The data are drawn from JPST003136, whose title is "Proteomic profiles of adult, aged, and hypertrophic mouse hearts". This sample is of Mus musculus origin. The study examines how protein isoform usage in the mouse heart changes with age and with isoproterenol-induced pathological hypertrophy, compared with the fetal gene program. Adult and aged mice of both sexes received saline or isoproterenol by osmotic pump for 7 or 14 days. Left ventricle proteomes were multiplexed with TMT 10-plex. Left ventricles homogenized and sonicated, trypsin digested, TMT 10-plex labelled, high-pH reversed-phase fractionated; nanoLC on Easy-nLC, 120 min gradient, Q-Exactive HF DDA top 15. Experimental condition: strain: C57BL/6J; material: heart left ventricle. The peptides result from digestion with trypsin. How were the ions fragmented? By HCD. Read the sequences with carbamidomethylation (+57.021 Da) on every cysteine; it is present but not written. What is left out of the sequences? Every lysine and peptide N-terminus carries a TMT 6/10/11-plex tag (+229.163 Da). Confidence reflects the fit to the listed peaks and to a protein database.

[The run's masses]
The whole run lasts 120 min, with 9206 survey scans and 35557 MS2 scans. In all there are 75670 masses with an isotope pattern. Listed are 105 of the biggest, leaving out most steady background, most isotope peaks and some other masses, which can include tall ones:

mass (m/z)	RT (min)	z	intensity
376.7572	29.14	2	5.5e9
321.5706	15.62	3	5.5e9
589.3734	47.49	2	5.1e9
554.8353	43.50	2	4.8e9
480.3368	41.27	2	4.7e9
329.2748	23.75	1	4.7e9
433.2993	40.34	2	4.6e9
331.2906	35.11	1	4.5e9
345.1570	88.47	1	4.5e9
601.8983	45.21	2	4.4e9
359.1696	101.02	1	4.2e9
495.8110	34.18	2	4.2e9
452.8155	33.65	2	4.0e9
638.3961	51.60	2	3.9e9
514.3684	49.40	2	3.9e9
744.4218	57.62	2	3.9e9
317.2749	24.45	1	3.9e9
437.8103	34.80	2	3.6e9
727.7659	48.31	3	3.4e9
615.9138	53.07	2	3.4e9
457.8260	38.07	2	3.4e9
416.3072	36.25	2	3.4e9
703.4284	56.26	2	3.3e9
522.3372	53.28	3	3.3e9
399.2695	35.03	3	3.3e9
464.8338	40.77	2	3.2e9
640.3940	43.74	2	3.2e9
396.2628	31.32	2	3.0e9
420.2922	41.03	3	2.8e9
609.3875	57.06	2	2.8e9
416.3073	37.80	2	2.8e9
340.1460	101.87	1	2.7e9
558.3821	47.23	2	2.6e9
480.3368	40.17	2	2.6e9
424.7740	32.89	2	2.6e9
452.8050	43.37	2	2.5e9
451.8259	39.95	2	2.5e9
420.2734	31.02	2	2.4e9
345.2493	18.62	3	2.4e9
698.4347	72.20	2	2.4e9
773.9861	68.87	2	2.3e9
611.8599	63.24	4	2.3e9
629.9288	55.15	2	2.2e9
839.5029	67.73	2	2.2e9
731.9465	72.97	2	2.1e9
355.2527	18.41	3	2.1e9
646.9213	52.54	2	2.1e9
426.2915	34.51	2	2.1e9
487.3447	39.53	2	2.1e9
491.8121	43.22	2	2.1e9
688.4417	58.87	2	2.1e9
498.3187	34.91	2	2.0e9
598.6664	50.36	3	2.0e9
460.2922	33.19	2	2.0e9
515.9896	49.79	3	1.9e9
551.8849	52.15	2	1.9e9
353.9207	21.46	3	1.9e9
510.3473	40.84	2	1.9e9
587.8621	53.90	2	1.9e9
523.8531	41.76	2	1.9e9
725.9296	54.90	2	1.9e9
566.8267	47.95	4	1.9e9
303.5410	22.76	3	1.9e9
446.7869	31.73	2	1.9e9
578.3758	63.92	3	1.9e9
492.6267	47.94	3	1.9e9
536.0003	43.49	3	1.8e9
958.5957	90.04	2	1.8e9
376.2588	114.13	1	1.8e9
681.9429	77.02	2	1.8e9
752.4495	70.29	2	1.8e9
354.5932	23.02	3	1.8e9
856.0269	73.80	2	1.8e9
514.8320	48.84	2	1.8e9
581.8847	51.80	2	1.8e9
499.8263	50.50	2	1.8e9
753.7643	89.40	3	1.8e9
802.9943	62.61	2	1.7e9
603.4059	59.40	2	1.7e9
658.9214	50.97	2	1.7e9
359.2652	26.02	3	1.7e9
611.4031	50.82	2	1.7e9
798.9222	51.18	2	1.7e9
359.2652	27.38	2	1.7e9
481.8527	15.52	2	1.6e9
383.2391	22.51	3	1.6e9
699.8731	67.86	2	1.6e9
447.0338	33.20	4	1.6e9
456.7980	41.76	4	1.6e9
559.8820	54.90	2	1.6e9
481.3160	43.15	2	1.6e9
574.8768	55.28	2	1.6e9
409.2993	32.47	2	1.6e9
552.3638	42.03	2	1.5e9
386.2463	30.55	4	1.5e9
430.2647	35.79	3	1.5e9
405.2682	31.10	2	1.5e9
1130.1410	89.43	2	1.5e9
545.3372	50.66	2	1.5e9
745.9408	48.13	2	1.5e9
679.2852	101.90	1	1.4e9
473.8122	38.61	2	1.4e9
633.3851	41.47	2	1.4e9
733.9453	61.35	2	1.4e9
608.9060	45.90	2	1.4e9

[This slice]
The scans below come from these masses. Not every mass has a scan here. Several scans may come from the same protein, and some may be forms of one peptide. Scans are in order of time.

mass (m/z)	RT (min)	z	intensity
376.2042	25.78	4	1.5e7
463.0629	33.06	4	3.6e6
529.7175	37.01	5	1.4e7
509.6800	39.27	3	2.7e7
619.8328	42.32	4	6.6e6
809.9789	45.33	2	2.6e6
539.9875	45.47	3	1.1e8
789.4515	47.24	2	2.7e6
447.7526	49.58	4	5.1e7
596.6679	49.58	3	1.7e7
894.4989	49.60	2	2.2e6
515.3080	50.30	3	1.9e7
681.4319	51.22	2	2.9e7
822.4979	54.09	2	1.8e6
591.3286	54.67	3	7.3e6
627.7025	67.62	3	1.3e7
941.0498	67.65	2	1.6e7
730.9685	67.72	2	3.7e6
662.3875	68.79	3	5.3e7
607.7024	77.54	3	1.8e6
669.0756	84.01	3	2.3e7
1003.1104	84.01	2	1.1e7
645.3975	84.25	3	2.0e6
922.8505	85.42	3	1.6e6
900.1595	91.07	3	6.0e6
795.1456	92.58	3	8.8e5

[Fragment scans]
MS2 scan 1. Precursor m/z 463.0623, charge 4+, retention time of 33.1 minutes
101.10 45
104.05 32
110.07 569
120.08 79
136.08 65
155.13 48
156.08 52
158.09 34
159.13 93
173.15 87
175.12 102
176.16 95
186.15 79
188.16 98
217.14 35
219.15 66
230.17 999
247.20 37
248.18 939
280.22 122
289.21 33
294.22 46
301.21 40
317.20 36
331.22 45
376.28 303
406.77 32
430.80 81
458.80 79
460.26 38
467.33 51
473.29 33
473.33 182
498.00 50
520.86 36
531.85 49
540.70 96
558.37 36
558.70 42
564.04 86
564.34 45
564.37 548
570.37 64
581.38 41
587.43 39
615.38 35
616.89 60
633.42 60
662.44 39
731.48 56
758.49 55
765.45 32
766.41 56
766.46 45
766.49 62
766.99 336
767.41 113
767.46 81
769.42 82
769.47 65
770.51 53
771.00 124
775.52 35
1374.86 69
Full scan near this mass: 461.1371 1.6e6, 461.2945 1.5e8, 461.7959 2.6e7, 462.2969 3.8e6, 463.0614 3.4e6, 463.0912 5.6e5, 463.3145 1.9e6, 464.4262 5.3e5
Peptide matches:
  TKVEISKK (probable)
Assigned peaks:
cleaved tag: 230.17
b1: 331.22
y1: 376.28
b4²⁺: 458.80
y4²⁺: 467.33
y5²⁺: 531.85
y6²⁺: 581.38

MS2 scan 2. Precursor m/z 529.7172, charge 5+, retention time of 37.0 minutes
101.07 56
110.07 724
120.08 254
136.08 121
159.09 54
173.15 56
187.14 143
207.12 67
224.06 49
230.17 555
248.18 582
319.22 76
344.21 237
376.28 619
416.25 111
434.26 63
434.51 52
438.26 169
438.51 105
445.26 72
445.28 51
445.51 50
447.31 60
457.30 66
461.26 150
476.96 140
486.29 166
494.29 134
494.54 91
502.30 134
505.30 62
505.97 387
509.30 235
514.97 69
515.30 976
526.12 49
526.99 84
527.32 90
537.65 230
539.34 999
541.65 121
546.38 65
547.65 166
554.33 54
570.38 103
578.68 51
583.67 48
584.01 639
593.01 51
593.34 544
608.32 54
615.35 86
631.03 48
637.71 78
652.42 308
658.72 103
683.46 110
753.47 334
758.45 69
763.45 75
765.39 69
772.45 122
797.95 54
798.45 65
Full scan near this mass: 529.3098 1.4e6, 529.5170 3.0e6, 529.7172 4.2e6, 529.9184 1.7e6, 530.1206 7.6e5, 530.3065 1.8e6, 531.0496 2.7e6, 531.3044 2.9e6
Peptide matches:
  KNTSSNRPLSPHLTIYK selected as M+1 (probable)
Assigned peaks:
Imm-H: 110.07
Imm-Y: 136.08
cleaved tag: 230.17
y1: 376.28
b7³⁺: 416.25
b4²⁺: 445.28
b9³⁺: 486.29
b10³⁺: 515.30
parent-NH3⁵⁺: 526.12
y2: 539.34
b11³⁺: 547.65
b12³⁺: 593.34
b7-NH3²⁺: 615.35
b13³⁺: 631.03
y3: 652.42
b2-H2O: 683.46
y4: 753.47
b10-H2O²⁺: 763.45
b10²⁺: 772.45

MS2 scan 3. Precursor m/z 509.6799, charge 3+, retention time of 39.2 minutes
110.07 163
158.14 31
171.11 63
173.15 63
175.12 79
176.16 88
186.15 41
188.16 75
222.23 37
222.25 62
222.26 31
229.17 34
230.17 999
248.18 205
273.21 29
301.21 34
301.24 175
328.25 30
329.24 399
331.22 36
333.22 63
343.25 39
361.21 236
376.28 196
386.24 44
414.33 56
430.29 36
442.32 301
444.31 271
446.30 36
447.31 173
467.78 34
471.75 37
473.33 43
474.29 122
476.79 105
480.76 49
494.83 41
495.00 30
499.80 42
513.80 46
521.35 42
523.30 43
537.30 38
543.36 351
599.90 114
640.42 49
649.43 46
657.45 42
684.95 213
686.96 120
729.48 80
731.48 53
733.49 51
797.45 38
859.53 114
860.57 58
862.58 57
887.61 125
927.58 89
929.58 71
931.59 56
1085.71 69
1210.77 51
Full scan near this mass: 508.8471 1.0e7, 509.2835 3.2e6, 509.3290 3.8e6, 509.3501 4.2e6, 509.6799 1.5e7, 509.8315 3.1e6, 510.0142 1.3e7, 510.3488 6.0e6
Peptide matches:
  VIPTPGKK (likely)
Assigned peaks:
cleaved tag: 230.17
a1: 301.24
b1: 329.24
y1: 376.28
a2: 414.33
b2: 442.32
y4²⁺: 444.31
y5²⁺: 494.83
y6²⁺: 543.36
y7²⁺: 599.90
b4: 640.42
y4: 887.61
y6: 1085.71

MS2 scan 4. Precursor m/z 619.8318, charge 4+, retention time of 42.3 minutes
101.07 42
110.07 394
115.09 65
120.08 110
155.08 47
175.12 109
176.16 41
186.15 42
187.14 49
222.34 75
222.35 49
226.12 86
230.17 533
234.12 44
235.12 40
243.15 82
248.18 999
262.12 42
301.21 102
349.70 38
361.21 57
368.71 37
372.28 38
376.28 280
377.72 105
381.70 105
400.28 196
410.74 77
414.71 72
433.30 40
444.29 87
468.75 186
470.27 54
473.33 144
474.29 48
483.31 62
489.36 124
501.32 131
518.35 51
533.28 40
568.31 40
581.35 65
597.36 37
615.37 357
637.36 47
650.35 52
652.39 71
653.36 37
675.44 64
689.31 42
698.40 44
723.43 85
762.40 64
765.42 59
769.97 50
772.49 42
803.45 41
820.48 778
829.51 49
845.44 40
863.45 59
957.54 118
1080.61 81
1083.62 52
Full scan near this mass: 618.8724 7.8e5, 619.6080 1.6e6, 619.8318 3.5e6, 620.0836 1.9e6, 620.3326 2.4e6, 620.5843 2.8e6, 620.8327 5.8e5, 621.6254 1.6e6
Peptide matches:
  AVTNM[+15.9949]TLNFGPQHPAAHGVLR (confident)
Assigned peaks:
Imm-Q: 101.07
Imm-H: 110.07
Imm-F: 120.08
internal-GP: 155.08
y1: 175.12
internal-PQ: 226.12
cleaved tag: 230.17
internal-NF-CO: 234.12
internal-HP: 235.12
internal-NF: 262.12
b1: 301.21
a2: 372.28
b2: 400.28
y8²⁺: 410.74
y4: 444.29
a3: 473.33
b3-H2O: 483.31
b3: 501.32
internal-PAAHGV: 533.28
y5: 581.35
b4-H2O: 597.36
b4: 615.37
y6: 652.39
b5-CH4SO: 698.40
y7: 723.43
b5: 762.40
y8-NH3: 803.45
y8: 820.48
b6-H2O: 845.44
b6: 863.45
y9: 957.54

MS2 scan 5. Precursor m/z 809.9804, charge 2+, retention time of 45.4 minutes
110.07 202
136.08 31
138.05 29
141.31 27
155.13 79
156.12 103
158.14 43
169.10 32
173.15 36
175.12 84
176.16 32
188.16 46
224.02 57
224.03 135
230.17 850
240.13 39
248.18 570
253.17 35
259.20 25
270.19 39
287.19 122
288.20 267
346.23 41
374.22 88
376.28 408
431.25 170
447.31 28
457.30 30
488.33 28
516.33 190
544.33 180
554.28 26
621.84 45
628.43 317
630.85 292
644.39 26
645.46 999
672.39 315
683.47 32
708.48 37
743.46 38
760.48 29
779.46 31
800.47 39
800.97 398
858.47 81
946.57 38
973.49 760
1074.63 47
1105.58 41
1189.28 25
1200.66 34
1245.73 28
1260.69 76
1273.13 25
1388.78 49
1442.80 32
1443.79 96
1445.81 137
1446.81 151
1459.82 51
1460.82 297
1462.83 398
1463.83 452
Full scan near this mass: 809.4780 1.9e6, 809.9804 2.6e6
Peptide matches:
  GSGIQWDLRK selected as M+1 (confident)
Assigned peaks:
cleaved tag: 230.17
a1: 259.20
internal-LR: 270.19
b1: 287.19
a2: 346.23
b2: 374.22
y1: 376.28
b3: 431.25
a4: 516.33
b4: 544.33
b9²⁺: 621.84
y3-NH3: 628.43
a5: 644.39
y3: 645.46
b5: 672.39
y4-NH3: 743.46
y4: 760.48
parent-H2O²⁺: 800.47
parent-NH3²⁺: 800.97
b6: 858.47
y5: 946.57
b7: 973.49
y6: 1074.63

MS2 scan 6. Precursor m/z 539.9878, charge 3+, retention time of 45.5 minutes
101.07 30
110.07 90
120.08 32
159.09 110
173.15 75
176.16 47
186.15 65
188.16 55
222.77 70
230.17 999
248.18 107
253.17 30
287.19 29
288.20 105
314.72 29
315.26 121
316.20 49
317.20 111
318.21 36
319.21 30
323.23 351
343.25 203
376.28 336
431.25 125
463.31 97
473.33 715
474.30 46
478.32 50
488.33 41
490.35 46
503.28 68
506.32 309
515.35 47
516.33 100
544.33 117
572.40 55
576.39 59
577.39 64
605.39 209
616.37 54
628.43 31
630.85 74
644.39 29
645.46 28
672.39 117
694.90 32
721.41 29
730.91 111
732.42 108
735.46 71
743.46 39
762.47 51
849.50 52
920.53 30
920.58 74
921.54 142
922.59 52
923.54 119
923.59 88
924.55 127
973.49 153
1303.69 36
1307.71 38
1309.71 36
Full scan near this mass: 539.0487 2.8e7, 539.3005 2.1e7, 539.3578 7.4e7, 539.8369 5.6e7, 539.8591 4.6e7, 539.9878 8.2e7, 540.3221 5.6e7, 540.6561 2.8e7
Peptide matches:
  GSGIQWDLRK (confident)
Assigned peaks:
Imm-Q: 101.07
Imm-W: 159.09
cleaved tag: 230.17
b1: 287.19
y3-NH3²⁺: 314.72
y3²⁺: 323.23
y1: 376.28
b3: 431.25
y2-NH3: 515.35
a4: 516.33
b4: 544.33
y3-NH3: 628.43
a5: 644.39
y3: 645.46
b5: 672.39
y4-NH3: 743.46
b7: 973.49

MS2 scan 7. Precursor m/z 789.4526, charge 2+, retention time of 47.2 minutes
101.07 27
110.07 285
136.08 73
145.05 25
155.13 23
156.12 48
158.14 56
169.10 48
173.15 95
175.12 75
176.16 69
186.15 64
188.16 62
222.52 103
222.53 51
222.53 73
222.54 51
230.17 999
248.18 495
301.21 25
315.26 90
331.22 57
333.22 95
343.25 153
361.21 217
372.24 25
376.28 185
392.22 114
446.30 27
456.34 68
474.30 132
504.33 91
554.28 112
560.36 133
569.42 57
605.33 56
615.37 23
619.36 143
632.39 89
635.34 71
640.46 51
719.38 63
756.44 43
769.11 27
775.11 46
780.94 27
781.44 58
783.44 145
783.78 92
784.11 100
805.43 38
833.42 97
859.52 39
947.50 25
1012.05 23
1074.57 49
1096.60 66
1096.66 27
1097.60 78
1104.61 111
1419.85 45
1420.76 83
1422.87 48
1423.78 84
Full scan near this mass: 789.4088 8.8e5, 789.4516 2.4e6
Peptide matches:
  MIMNNIQQK (confident)
Assigned peaks:
Imm-Q: 101.07
cleaved tag: 230.17
a1: 333.22
b1: 361.21
y1: 376.28
a2: 446.30
b2: 474.30
y2: 504.33
b3: 605.33
y3-NH3: 615.37
y3: 632.39
b4: 719.38
parent-NH3²⁺: 780.94
a5: 805.43
b5: 833.42
y5: 859.52
b7: 1074.57
y7: 1104.61

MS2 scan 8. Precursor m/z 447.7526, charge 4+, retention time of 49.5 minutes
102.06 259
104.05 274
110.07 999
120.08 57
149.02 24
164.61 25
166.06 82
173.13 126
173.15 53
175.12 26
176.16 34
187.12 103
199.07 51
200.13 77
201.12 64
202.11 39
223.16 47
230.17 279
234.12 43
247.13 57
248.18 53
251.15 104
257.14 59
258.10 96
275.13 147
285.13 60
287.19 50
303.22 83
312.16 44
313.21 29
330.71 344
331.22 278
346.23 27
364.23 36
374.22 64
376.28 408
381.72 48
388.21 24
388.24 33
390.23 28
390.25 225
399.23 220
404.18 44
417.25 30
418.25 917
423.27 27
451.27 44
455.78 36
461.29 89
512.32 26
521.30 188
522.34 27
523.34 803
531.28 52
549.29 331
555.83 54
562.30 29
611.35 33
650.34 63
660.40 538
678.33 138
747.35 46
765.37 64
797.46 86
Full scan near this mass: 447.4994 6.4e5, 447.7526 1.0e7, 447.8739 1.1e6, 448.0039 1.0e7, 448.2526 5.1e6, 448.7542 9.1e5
Peptide matches:
  TSMESLIHHFK (confident)
Assigned peaks:
Imm-E: 102.06
Imm-M: 104.05
Imm-H: 110.07
Imm-F: 120.08
internal-SL-CO: 173.13
internal-SL: 201.12
internal-IH-CO: 223.16
cleaved tag: 230.17
internal-HH-CO: 247.13
internal-IH: 251.15
internal-HF-CO: 257.14
internal-HH: 275.13
internal-HF: 285.13
a1: 303.22
y3²⁺: 330.71
b1: 331.22
internal-LIH: 364.23
y1: 376.28
internal-IHH: 388.21
a2: 390.25
y4²⁺: 399.23
b2: 418.25
internal-SLIH: 451.27
y5²⁺: 455.78
y6²⁺: 512.32
a3: 521.30
y2: 523.34
b3-H2O: 531.28
b3: 549.29
y7²⁺: 555.83
y8-H2O²⁺: 611.35
a4: 650.34
y3: 660.40
b4: 678.33
b5-H2O: 747.35
b5: 765.37
y4: 797.46

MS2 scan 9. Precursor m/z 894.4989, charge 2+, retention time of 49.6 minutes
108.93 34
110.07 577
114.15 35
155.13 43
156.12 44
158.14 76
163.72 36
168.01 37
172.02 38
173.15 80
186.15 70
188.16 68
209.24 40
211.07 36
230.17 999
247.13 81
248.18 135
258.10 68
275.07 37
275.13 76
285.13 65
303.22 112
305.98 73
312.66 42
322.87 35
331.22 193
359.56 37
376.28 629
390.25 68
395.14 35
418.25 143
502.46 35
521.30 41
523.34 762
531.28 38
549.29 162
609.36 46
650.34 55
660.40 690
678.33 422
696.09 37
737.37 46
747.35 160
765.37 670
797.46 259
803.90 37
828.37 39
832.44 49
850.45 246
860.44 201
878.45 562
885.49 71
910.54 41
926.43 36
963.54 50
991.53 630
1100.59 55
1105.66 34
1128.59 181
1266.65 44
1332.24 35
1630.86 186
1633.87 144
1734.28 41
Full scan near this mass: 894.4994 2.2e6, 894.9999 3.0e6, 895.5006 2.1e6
The same neutral mass as scan 8, at another charge and at about the same time. The peaks in common include scan 8's b2, b3, b4, b5, y1, y2, y3 and y4.
Peptide matches:
  TSMESLIHHFK (confident)
Assigned peaks:
Imm-H: 110.07
cleaved tag: 230.17
internal-HH-CO: 247.13
internal-HH: 275.13
internal-HF: 285.13
a1: 303.22
b1: 331.22
y1: 376.28
a2: 390.25
b2: 418.25
a3: 521.30
y2: 523.34
b3-H2O: 531.28
b3: 549.29
a4: 650.34
y3: 660.40
b4: 678.33
a5: 737.37
b5-H2O: 747.35
b5: 765.37
y4: 797.46
a6: 850.45
b6-H2O: 860.44
b6: 878.45
parent-H2O²⁺: 885.49
y5: 910.54
a7: 963.54
b7: 991.53
a8: 1100.59
b8: 1128.59

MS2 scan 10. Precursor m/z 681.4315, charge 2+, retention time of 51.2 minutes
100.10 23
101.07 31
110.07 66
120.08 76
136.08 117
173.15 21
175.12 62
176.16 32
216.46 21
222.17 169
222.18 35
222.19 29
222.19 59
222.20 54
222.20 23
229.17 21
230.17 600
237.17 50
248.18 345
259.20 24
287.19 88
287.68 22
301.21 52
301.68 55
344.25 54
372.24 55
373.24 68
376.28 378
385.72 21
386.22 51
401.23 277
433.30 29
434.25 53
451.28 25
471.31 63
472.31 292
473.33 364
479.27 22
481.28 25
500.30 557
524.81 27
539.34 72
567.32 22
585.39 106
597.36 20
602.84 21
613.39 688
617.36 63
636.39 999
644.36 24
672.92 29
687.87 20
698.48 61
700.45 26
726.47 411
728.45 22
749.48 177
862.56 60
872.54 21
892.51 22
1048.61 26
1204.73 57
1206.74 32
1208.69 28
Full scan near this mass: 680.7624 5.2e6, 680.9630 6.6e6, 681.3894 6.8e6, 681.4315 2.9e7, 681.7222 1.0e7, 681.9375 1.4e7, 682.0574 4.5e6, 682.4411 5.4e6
Peptide matches:
  GNVIIPYK (confident)
Assigned peaks:
Imm-Y: 136.08
cleaved tag: 230.17
a1: 259.20
b1: 287.19
a2: 373.24
y1: 376.28
b2: 401.23
a3: 472.31
b3: 500.30
y2: 539.34
a4: 585.39
b4: 613.39
y3: 636.39
parent-NH3²⁺: 672.92
a5: 698.48
b5: 726.47
y4: 749.48
y5: 862.56

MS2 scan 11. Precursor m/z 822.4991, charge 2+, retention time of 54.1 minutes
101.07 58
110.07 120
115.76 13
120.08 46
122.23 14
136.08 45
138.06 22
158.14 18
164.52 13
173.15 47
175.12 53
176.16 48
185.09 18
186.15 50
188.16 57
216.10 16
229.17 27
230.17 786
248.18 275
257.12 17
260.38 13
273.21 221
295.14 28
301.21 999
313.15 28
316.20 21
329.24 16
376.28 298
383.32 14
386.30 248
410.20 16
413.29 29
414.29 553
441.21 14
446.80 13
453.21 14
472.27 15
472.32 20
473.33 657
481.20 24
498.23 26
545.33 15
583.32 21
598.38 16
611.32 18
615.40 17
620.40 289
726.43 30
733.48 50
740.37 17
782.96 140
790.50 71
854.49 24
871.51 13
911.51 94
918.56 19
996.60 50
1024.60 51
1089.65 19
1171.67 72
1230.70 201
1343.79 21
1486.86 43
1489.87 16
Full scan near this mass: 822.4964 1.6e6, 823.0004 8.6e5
Peptide matches:
  ALMPTAPIFPK (confident)
Assigned peaks:
Imm-F: 120.08
cleaved tag: 230.17
a1: 273.21
b1: 301.21
y1: 376.28
a2: 386.30
b2: 414.29
y2: 473.33
b3: 545.33
y3: 620.40
y4: 733.48
b7: 911.51
a8: 996.60
b8: 1024.60
b9: 1171.67
y9: 1230.70
y10: 1343.79

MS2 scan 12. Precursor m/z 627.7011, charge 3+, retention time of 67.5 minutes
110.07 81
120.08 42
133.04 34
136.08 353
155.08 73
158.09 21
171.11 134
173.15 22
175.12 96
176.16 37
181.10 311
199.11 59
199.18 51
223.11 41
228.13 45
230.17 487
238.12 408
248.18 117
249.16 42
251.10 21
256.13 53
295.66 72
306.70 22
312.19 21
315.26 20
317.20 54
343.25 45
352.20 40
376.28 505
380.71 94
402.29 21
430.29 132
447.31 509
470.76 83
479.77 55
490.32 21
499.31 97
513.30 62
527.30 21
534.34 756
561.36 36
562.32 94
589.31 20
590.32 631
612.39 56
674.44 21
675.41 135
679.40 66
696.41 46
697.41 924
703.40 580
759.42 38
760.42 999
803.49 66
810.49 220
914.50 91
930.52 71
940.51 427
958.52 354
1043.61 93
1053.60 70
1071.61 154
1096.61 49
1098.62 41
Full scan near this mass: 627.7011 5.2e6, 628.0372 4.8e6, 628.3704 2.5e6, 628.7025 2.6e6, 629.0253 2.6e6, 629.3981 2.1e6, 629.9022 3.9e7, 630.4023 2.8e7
Peptide matches:
  SLCLGPTLIYSAK (confident)
Assigned peaks:
Imm-C(cam): 133.04
Imm-Y: 136.08
internal-GP: 155.08
internal-LG: 171.11
internal-PT-H2O: 181.10
internal-PT: 199.11
internal-YS-CO: 223.11
cleaved tag: 230.17
internal-GPT-H2O: 238.12
internal-YS: 251.10
internal-GPT: 256.13
internal-PTL: 312.19
b1: 317.20
y1: 376.28
a2: 402.29
b2: 430.29
y2: 447.31
y3: 534.34
a3: 562.32
b3: 590.32
a4: 675.41
y4-H2O: 679.40
y4: 697.41
b4: 703.40
b5: 760.42
y5: 810.49
a7: 930.52
b7-H2O: 940.51
b7: 958.52
a8: 1043.61
b8-H2O: 1053.60
b8: 1071.61

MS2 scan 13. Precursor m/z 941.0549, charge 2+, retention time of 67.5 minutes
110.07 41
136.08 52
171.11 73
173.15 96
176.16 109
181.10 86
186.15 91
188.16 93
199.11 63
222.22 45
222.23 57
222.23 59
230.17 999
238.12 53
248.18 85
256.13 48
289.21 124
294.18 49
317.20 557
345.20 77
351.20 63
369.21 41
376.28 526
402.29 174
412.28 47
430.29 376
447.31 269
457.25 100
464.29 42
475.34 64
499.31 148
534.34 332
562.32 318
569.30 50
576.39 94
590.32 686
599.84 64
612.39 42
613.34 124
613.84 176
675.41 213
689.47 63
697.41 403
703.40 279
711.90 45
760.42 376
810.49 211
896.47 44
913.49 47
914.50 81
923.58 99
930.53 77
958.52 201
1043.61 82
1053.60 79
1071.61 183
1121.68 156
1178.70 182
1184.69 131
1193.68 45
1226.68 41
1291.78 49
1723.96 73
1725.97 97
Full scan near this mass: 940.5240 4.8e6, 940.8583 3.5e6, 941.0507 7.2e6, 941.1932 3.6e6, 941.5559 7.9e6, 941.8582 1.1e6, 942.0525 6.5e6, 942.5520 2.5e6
Same neutral mass as scan 12, at another charge and at about the same time. Recurring here: scan 12's b5, b7, b8, y1, y2, y3, y4 and y5.
Peptide matches:
  SLCLGPTLIYSAK (confident)
Assigned peaks:
Imm-Y: 136.08
internal-LG: 171.11
internal-PT-H2O: 181.10
internal-PT: 199.11
cleaved tag: 230.17
internal-GPT-H2O: 238.12
internal-GPT: 256.13
a1: 289.21
b1: 317.20
internal-LGPT: 369.21
y1: 376.28
a2: 402.29
b2-H2O: 412.28
b2: 430.29
y2: 447.31
y3: 534.34
a3: 562.32
b3: 590.32
a4: 675.41
y4: 697.41
b4: 703.40
b5: 760.42
y5: 810.49
y6: 923.58
a7: 930.53
b7: 958.52
a8: 1043.61
b8-H2O: 1053.60
b8: 1071.61
y8: 1121.68
y9: 1178.70
b9: 1184.69
y10: 1291.78

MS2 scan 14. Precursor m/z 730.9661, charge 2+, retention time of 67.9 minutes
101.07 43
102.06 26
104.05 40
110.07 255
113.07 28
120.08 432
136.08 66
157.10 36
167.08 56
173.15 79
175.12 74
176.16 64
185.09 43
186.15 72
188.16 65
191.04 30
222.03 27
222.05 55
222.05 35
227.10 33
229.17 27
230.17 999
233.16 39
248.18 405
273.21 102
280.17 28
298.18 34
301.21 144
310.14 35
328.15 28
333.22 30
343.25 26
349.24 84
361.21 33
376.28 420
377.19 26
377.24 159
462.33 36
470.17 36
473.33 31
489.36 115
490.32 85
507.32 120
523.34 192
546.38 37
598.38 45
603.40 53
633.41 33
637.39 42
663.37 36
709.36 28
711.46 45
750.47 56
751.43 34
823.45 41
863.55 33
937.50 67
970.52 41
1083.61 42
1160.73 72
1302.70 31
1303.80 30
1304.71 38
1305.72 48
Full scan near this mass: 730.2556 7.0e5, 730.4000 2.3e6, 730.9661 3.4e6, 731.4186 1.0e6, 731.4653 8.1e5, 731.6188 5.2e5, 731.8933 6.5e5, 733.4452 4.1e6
Peptide matches:
  APSLLFNLK (confident)
Assigned peaks:
Imm-F: 120.08
cleaved tag: 230.17
a1: 273.21
internal-PSL-H2O: 280.17
internal-PSL: 298.18
b1: 301.21
y1: 376.28
y2: 489.36
b4: 598.38
y3: 603.40
b5: 711.46
y4: 750.47
y5: 863.55
y8: 1160.73

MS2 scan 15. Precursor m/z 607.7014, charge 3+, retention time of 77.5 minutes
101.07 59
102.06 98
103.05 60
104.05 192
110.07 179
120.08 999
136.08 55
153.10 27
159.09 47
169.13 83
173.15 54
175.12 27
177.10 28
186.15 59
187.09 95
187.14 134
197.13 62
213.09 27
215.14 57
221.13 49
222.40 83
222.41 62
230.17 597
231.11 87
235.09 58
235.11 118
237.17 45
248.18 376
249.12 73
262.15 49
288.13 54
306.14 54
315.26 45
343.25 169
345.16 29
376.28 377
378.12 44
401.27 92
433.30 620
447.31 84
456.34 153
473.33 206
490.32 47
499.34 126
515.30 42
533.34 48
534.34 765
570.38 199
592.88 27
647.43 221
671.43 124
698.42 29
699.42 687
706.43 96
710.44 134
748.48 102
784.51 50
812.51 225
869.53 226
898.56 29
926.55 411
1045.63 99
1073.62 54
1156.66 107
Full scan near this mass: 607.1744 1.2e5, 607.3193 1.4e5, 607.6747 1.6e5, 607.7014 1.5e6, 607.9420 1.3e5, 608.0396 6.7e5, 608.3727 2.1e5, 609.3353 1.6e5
Peptide matches:
  LLNELGGFTLTGK (confident)
Assigned peaks:
Imm-E: 102.06
Imm-F: 120.08
internal-TL-CO: 187.14
internal-TL-H2O: 197.13
internal-TL: 215.14
internal-FT-CO: 221.13
cleaved tag: 230.17
internal-FT-H2O: 231.11
internal-FT: 249.12
internal-GFT-H2O: 288.13
internal-GFT: 306.14
a1: 315.26
b1: 343.25
y1: 376.28
y2: 433.30
b2: 456.34
y3: 534.34
b3: 570.38
y4: 647.43
a4: 671.43
b4: 699.42
y5: 748.48
a5: 784.51
b5: 812.51
b6: 869.53
a7: 898.56
b7: 926.55
a8: 1045.63
b8: 1073.62
b9-H2O: 1156.66

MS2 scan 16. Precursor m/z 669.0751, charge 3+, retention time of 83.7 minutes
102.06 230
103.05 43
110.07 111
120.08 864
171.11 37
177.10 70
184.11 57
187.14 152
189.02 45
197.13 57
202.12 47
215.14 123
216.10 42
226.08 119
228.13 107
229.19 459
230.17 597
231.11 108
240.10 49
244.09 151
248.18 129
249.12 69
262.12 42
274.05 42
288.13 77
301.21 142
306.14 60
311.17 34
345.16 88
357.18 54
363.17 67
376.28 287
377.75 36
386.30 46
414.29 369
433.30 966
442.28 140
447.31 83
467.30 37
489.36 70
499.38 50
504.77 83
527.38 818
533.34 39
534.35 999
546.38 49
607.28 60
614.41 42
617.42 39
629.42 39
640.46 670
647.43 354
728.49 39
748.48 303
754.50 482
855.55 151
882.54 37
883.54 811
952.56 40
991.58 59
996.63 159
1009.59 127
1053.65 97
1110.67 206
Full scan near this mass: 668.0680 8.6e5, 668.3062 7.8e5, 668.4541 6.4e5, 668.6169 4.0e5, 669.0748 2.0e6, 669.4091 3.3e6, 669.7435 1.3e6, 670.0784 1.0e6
Relative to scan 15, this peptide measures about 184.12 Da heavier. Shared peaks include scan 15's y1, y2, y3, y4 and y5. Moved by the same mass: scan 15's b1 to 527.38 (b3 here), b2 to 640.46 (b4 here), b3 to 754.50 (b5 here), b4 to 883.54 (b6 here), b5 to 996.63 (b7 here).
Peptide matches:
  ALLLNELGGFTLTGK (confident)
Assigned peaks:
Imm-E: 102.06
Imm-F: 120.08
internal-LG: 171.11
internal-TL-CO: 187.14
internal-TL-H2O: 197.13
internal-TL: 215.14
internal-NE-CO: 216.10
internal-NE-H2O: 226.08
internal-LN: 228.13
cleaved tag: 230.17
internal-FT-H2O: 231.11
internal-NE: 244.09
internal-FT: 249.12
internal-GGF: 262.12
internal-GFT-H2O: 288.13
b1: 301.21
internal-GFT: 306.14
internal-LNE: 357.18
internal-GGFT: 363.17
y1: 376.28
a2: 386.30
b2: 414.29
y2: 433.30
a3: 499.38
b3: 527.38
y3: 534.35
y4-H2O: 629.42
b4: 640.46
y4: 647.43
y5: 748.48
b5: 754.50
a6: 855.55
b6: 883.54
y7: 952.56
y8-H2O: 991.58
b7: 996.63
y8: 1009.59
b8: 1053.65
b9: 1110.67

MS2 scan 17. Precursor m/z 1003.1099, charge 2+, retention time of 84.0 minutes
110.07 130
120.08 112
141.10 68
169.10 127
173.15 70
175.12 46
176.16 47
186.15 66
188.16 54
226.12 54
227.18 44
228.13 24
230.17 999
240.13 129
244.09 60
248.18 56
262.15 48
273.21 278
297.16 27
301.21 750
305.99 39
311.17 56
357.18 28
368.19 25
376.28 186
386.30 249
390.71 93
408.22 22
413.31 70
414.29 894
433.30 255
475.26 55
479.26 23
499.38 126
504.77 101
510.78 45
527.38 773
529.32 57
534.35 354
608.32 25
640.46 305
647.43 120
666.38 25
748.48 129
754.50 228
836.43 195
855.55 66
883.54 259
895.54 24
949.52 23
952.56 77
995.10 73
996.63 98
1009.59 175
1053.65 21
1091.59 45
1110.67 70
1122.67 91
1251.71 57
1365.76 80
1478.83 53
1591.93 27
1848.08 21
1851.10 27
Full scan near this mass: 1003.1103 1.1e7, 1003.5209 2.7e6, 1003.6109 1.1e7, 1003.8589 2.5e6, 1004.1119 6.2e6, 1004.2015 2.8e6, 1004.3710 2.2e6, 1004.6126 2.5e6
Same neutral mass as scan 16, in a different charge state and at about the same time. The peaks in common include scan 16's b9, y1, y2, y3, y4, y5, y7 and y8.
Peptide matches:
  ALLLNELGGFTLTGK (confident)
Assigned peaks:
Imm-F: 120.08
internal-LL: 227.18
internal-LN: 228.13
cleaved tag: 230.17
internal-NE: 244.09
a1: 273.21
b1: 301.21
internal-LNE: 357.18
y1: 376.28
a2: 386.30
b2: 414.29
y2: 433.30
a3: 499.38
b3: 527.38
y3: 534.35
b4: 640.46
y4: 647.43
y5: 748.48
b5: 754.50
a6: 855.55
b6: 883.54
y6: 895.54
y7: 952.56
b7: 996.63
y8: 1009.59
b8: 1053.65
b9: 1110.67
y9: 1122.67
y10: 1251.71
y11: 1365.76
y12: 1478.83
y13: 1591.93

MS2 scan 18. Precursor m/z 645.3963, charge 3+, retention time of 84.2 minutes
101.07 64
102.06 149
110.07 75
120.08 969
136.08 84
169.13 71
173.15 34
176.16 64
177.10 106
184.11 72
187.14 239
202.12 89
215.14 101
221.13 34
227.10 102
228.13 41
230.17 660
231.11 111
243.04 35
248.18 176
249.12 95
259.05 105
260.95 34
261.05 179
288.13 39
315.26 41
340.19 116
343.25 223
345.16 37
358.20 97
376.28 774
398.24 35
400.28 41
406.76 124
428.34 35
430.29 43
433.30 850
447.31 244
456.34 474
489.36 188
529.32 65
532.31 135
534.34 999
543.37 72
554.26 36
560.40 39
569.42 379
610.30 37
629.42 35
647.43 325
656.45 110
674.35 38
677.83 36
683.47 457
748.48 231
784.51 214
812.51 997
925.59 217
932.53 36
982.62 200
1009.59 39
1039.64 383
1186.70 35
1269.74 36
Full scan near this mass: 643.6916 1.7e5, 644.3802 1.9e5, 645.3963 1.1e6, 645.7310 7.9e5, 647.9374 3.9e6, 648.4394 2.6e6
Against scan 16, this peptide measures about 71.04 Da lighter. Recurring here: scan 16's y1, y2, y3, y4, y5 and y8. Moved by the same mass: scan 16's b2 to 343.25 (b1 here), b3 to 456.34 (b2 here), b4 to 569.42 (b3 here), b5 to 683.47 (b4 here), b6 to 812.51 (b5 here).
Peptide matches:
  LLLNELGGFTLTGK (confident)
Assigned peaks:
Imm-E: 102.06
Imm-F: 120.08
internal-TL-CO: 187.14
internal-TL: 215.14
internal-FT-CO: 221.13
internal-LN: 228.13
cleaved tag: 230.17
internal-FT-H2O: 231.11
internal-FT: 249.12
a1: 315.26
b1: 343.25
y1: 376.28
a2: 428.34
y2: 433.30
b2: 456.34
y3: 534.34
b3: 569.42
y4-H2O: 629.42
y4: 647.43
b4: 683.47
y5: 748.48
a5: 784.51
b5: 812.51
b6: 925.59
b7: 982.62
y8: 1009.59
b8: 1039.64
b9: 1186.70
b10-H2O: 1269.74

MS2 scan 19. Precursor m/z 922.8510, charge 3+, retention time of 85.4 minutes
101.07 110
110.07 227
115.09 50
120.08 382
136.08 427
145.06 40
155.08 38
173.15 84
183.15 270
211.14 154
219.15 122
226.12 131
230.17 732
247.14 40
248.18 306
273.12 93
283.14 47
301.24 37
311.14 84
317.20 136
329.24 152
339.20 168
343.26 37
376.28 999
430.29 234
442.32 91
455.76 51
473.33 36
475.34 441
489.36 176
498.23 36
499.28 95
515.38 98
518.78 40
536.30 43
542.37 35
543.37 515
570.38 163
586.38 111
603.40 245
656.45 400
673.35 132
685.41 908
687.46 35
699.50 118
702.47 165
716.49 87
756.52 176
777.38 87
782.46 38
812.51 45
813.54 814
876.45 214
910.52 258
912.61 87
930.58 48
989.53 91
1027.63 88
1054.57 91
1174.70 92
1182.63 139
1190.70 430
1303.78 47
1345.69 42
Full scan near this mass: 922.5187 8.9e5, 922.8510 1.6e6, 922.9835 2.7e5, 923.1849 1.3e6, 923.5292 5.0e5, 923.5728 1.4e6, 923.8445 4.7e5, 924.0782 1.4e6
Peptide matches:
  VLQDPQSGQYFVFDVPLQVK selected as M+1 (confident)
Assigned peaks:
Imm-Q: 101.07
Imm-F: 120.08
Imm-Y: 136.08
internal-SG: 145.06
internal-PL-CO: 183.15
internal-PL: 211.14
internal-FV-CO: 219.15
internal-PQ: 226.12
cleaved tag: 230.17
internal-FV: 247.14
internal-QSG: 273.12
internal-YF-CO: 283.14
a1: 301.24
internal-YF: 311.14
b1: 329.24
internal-PLQ: 339.20
y1: 376.28
b2: 442.32
y2: 475.34
internal-PQSGQ: 498.23
b3: 570.38
y3-NH3: 586.38
y3: 603.40
b4: 685.41
y4: 716.49
b5: 782.46
y5: 813.54
b6: 910.52
y6: 912.61
y7: 1027.63
b8: 1054.57
y8: 1174.70
b9: 1182.63
b10: 1345.69

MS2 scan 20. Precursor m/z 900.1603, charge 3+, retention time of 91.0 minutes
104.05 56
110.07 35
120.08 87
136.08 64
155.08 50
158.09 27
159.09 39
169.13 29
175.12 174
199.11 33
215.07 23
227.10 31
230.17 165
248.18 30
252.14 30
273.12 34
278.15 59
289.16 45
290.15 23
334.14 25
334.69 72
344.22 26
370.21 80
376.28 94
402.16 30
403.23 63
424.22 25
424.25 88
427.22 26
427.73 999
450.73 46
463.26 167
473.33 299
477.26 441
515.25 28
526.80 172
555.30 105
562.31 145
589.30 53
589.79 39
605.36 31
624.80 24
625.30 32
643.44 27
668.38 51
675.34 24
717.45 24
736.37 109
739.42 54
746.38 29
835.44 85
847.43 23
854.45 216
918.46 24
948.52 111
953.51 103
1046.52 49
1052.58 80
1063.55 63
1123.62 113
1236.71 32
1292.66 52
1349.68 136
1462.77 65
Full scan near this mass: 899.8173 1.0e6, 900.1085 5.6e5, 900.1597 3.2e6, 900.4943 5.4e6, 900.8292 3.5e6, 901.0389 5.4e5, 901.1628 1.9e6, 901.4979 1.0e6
Peptide matches:
  GHMLADVVAIIGTQDIVFGEIDR (probable)
Assigned peaks:
Imm-M: 104.05
Imm-H: 110.07
Imm-F: 120.08
y1-NH3: 158.09
y1: 175.12
cleaved tag: 230.17
y2-NH3: 273.12
b3²⁺: 278.15
y2: 290.15
internal-FGE: 334.14
b4²⁺: 334.69
b5²⁺: 370.21
internal-GTQD: 402.16
y3: 403.23
b2: 424.25
b6²⁺: 427.73
b7²⁺: 477.26
y4-NH3: 515.25
b8²⁺: 526.80
b3: 555.30
b9²⁺: 562.31
y5: 589.30
b4: 668.38
y12²⁺: 675.34
y6: 736.37
b5: 739.42
y7: 835.44
b6: 854.45
y8: 948.52
b7: 953.51
y9-NH3: 1046.52
b8: 1052.58
y9: 1063.55
b9: 1123.62
b10: 1236.71
y11: 1292.66
y12: 1349.68
y13: 1462.77

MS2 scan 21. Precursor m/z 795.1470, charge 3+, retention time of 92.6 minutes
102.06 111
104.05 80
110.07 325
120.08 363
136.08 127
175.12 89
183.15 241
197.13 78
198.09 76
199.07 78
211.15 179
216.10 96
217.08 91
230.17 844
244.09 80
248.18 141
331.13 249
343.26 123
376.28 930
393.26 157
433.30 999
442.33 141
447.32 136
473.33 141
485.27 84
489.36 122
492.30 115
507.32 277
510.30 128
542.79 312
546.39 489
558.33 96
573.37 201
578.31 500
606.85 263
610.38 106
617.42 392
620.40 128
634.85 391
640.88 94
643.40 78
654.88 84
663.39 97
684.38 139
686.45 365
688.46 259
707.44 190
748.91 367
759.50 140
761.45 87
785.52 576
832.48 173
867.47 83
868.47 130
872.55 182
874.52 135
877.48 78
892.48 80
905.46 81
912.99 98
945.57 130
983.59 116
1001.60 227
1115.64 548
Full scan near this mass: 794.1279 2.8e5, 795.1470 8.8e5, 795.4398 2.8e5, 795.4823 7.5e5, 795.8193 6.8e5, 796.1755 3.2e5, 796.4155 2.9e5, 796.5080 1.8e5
Peptide matches:
  IVMLVSENPLLADAAALGK (probable)
Assigned peaks:
Imm-E: 102.06
Imm-M: 104.05
internal-PL-CO: 183.15
internal-SE-H2O: 199.07
internal-PL: 211.15
internal-EN-CO: 216.10
internal-SE: 217.08
cleaved tag: 230.17
internal-EN: 244.09
internal-SEN: 331.13
b1: 343.26
y1: 376.28
y2: 433.30
b2: 442.33
internal-PLLAD: 510.30
y3: 546.39
b3: 573.37
y4: 617.42
b4: 686.45
y5: 688.46
y6: 759.50
b5: 785.52
b6: 872.55
y7: 874.52
y8: 945.57
b7-H2O: 983.59
b7: 1001.60
b8: 1115.64
Likely co-fragmented peptide: FEALAAHDALVELSGAMNTAACSLMK/4 at m/z 795.66, with y2 507.32, y3 620.40, y4 707.44, b5 761.45, b6 832.48, y5 867.47

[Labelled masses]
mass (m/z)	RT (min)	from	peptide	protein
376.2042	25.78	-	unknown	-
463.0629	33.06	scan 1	TKVEISKK	Eprs1
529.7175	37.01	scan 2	KNTSSNRPLSPHLTIYK selected as M+1	Sdhc
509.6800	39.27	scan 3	VIPTPGKK (uncertain)	-
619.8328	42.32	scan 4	AVTNM[+15.9949]TLNFGPQHPAAHGVLR	Ndufs2
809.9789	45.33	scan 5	GSGIQWDLRK selected as M+1	Ndufs2
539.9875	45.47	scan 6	GSGIQWDLRK	Ndufs2
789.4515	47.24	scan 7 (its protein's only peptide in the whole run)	MIMNNIQQK	Sec24d (rests on one peptide)
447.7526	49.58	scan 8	TSMESLIHHFK	Ndufs2
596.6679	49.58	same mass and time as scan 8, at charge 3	TSMESLIHHFK	Ndufs2
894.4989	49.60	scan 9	TSMESLIHHFK	Ndufs2
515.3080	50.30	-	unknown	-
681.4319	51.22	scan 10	GNVIIPYK	Slc8a1
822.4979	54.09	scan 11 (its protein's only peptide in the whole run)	ALMPTAPIFPK	Ankrd34b (rests on one peptide)
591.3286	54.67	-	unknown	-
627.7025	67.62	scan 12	SLCLGPTLIYSAK	Sdhc
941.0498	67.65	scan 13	SLCLGPTLIYSAK	Sdhc
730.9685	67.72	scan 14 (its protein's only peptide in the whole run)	APSLLFNLK	CEFIP (rests on one peptide)
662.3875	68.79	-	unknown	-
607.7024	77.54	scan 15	LLNELGGFTLTGK	Slc8a1
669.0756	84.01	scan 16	ALLLNELGGFTLTGK	Slc8a1
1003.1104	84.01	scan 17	ALLLNELGGFTLTGK	Slc8a1
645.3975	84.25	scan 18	LLLNELGGFTLTGK	Slc8a1
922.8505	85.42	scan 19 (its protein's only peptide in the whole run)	VLQDPQSGQYFVFDVPLQVK selected as M+1	CEFIP (rests on one peptide)
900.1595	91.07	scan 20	GHMLADVVAIIGTQDIVFGEIDR	Ndufs2
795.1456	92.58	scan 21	IVMLVSENPLLADAAALGK	Ankmy2

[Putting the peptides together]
- Scans 2, 12 and 13: 2 peptides of Succinate dehydrogenase cytochrome b560 subunit, mitochondrial (Sdhc, Q9CZB0). These scans cover residues 44-60 and 105-117 of its 169 residues.
- Scans 4, 5, 6, 8, 9 and 20: 4 peptides of NADH dehydrogenase [ubiquinone] iron-sulfur protein 2, mitochondrial (Ndufs2, Q91WD5). These scans cover residues 76-96, 295-304, 373-383 and 441-463 of its 463 residues.
- Scans 10, 15, 16, 17 and 18: 4 peptides of Sodium/calcium exchanger 1 (Slc8a1, P70414). These scans cover residues 565-572 and 636-650 of its 970 residues.
- Scans 14 and 19: 2 peptides of Cardiac-enriched FHL2-interacting protein (CEFIP, D3Z1D3). These scans cover residues 499-507 and 1258-1277 of its 1412 residues.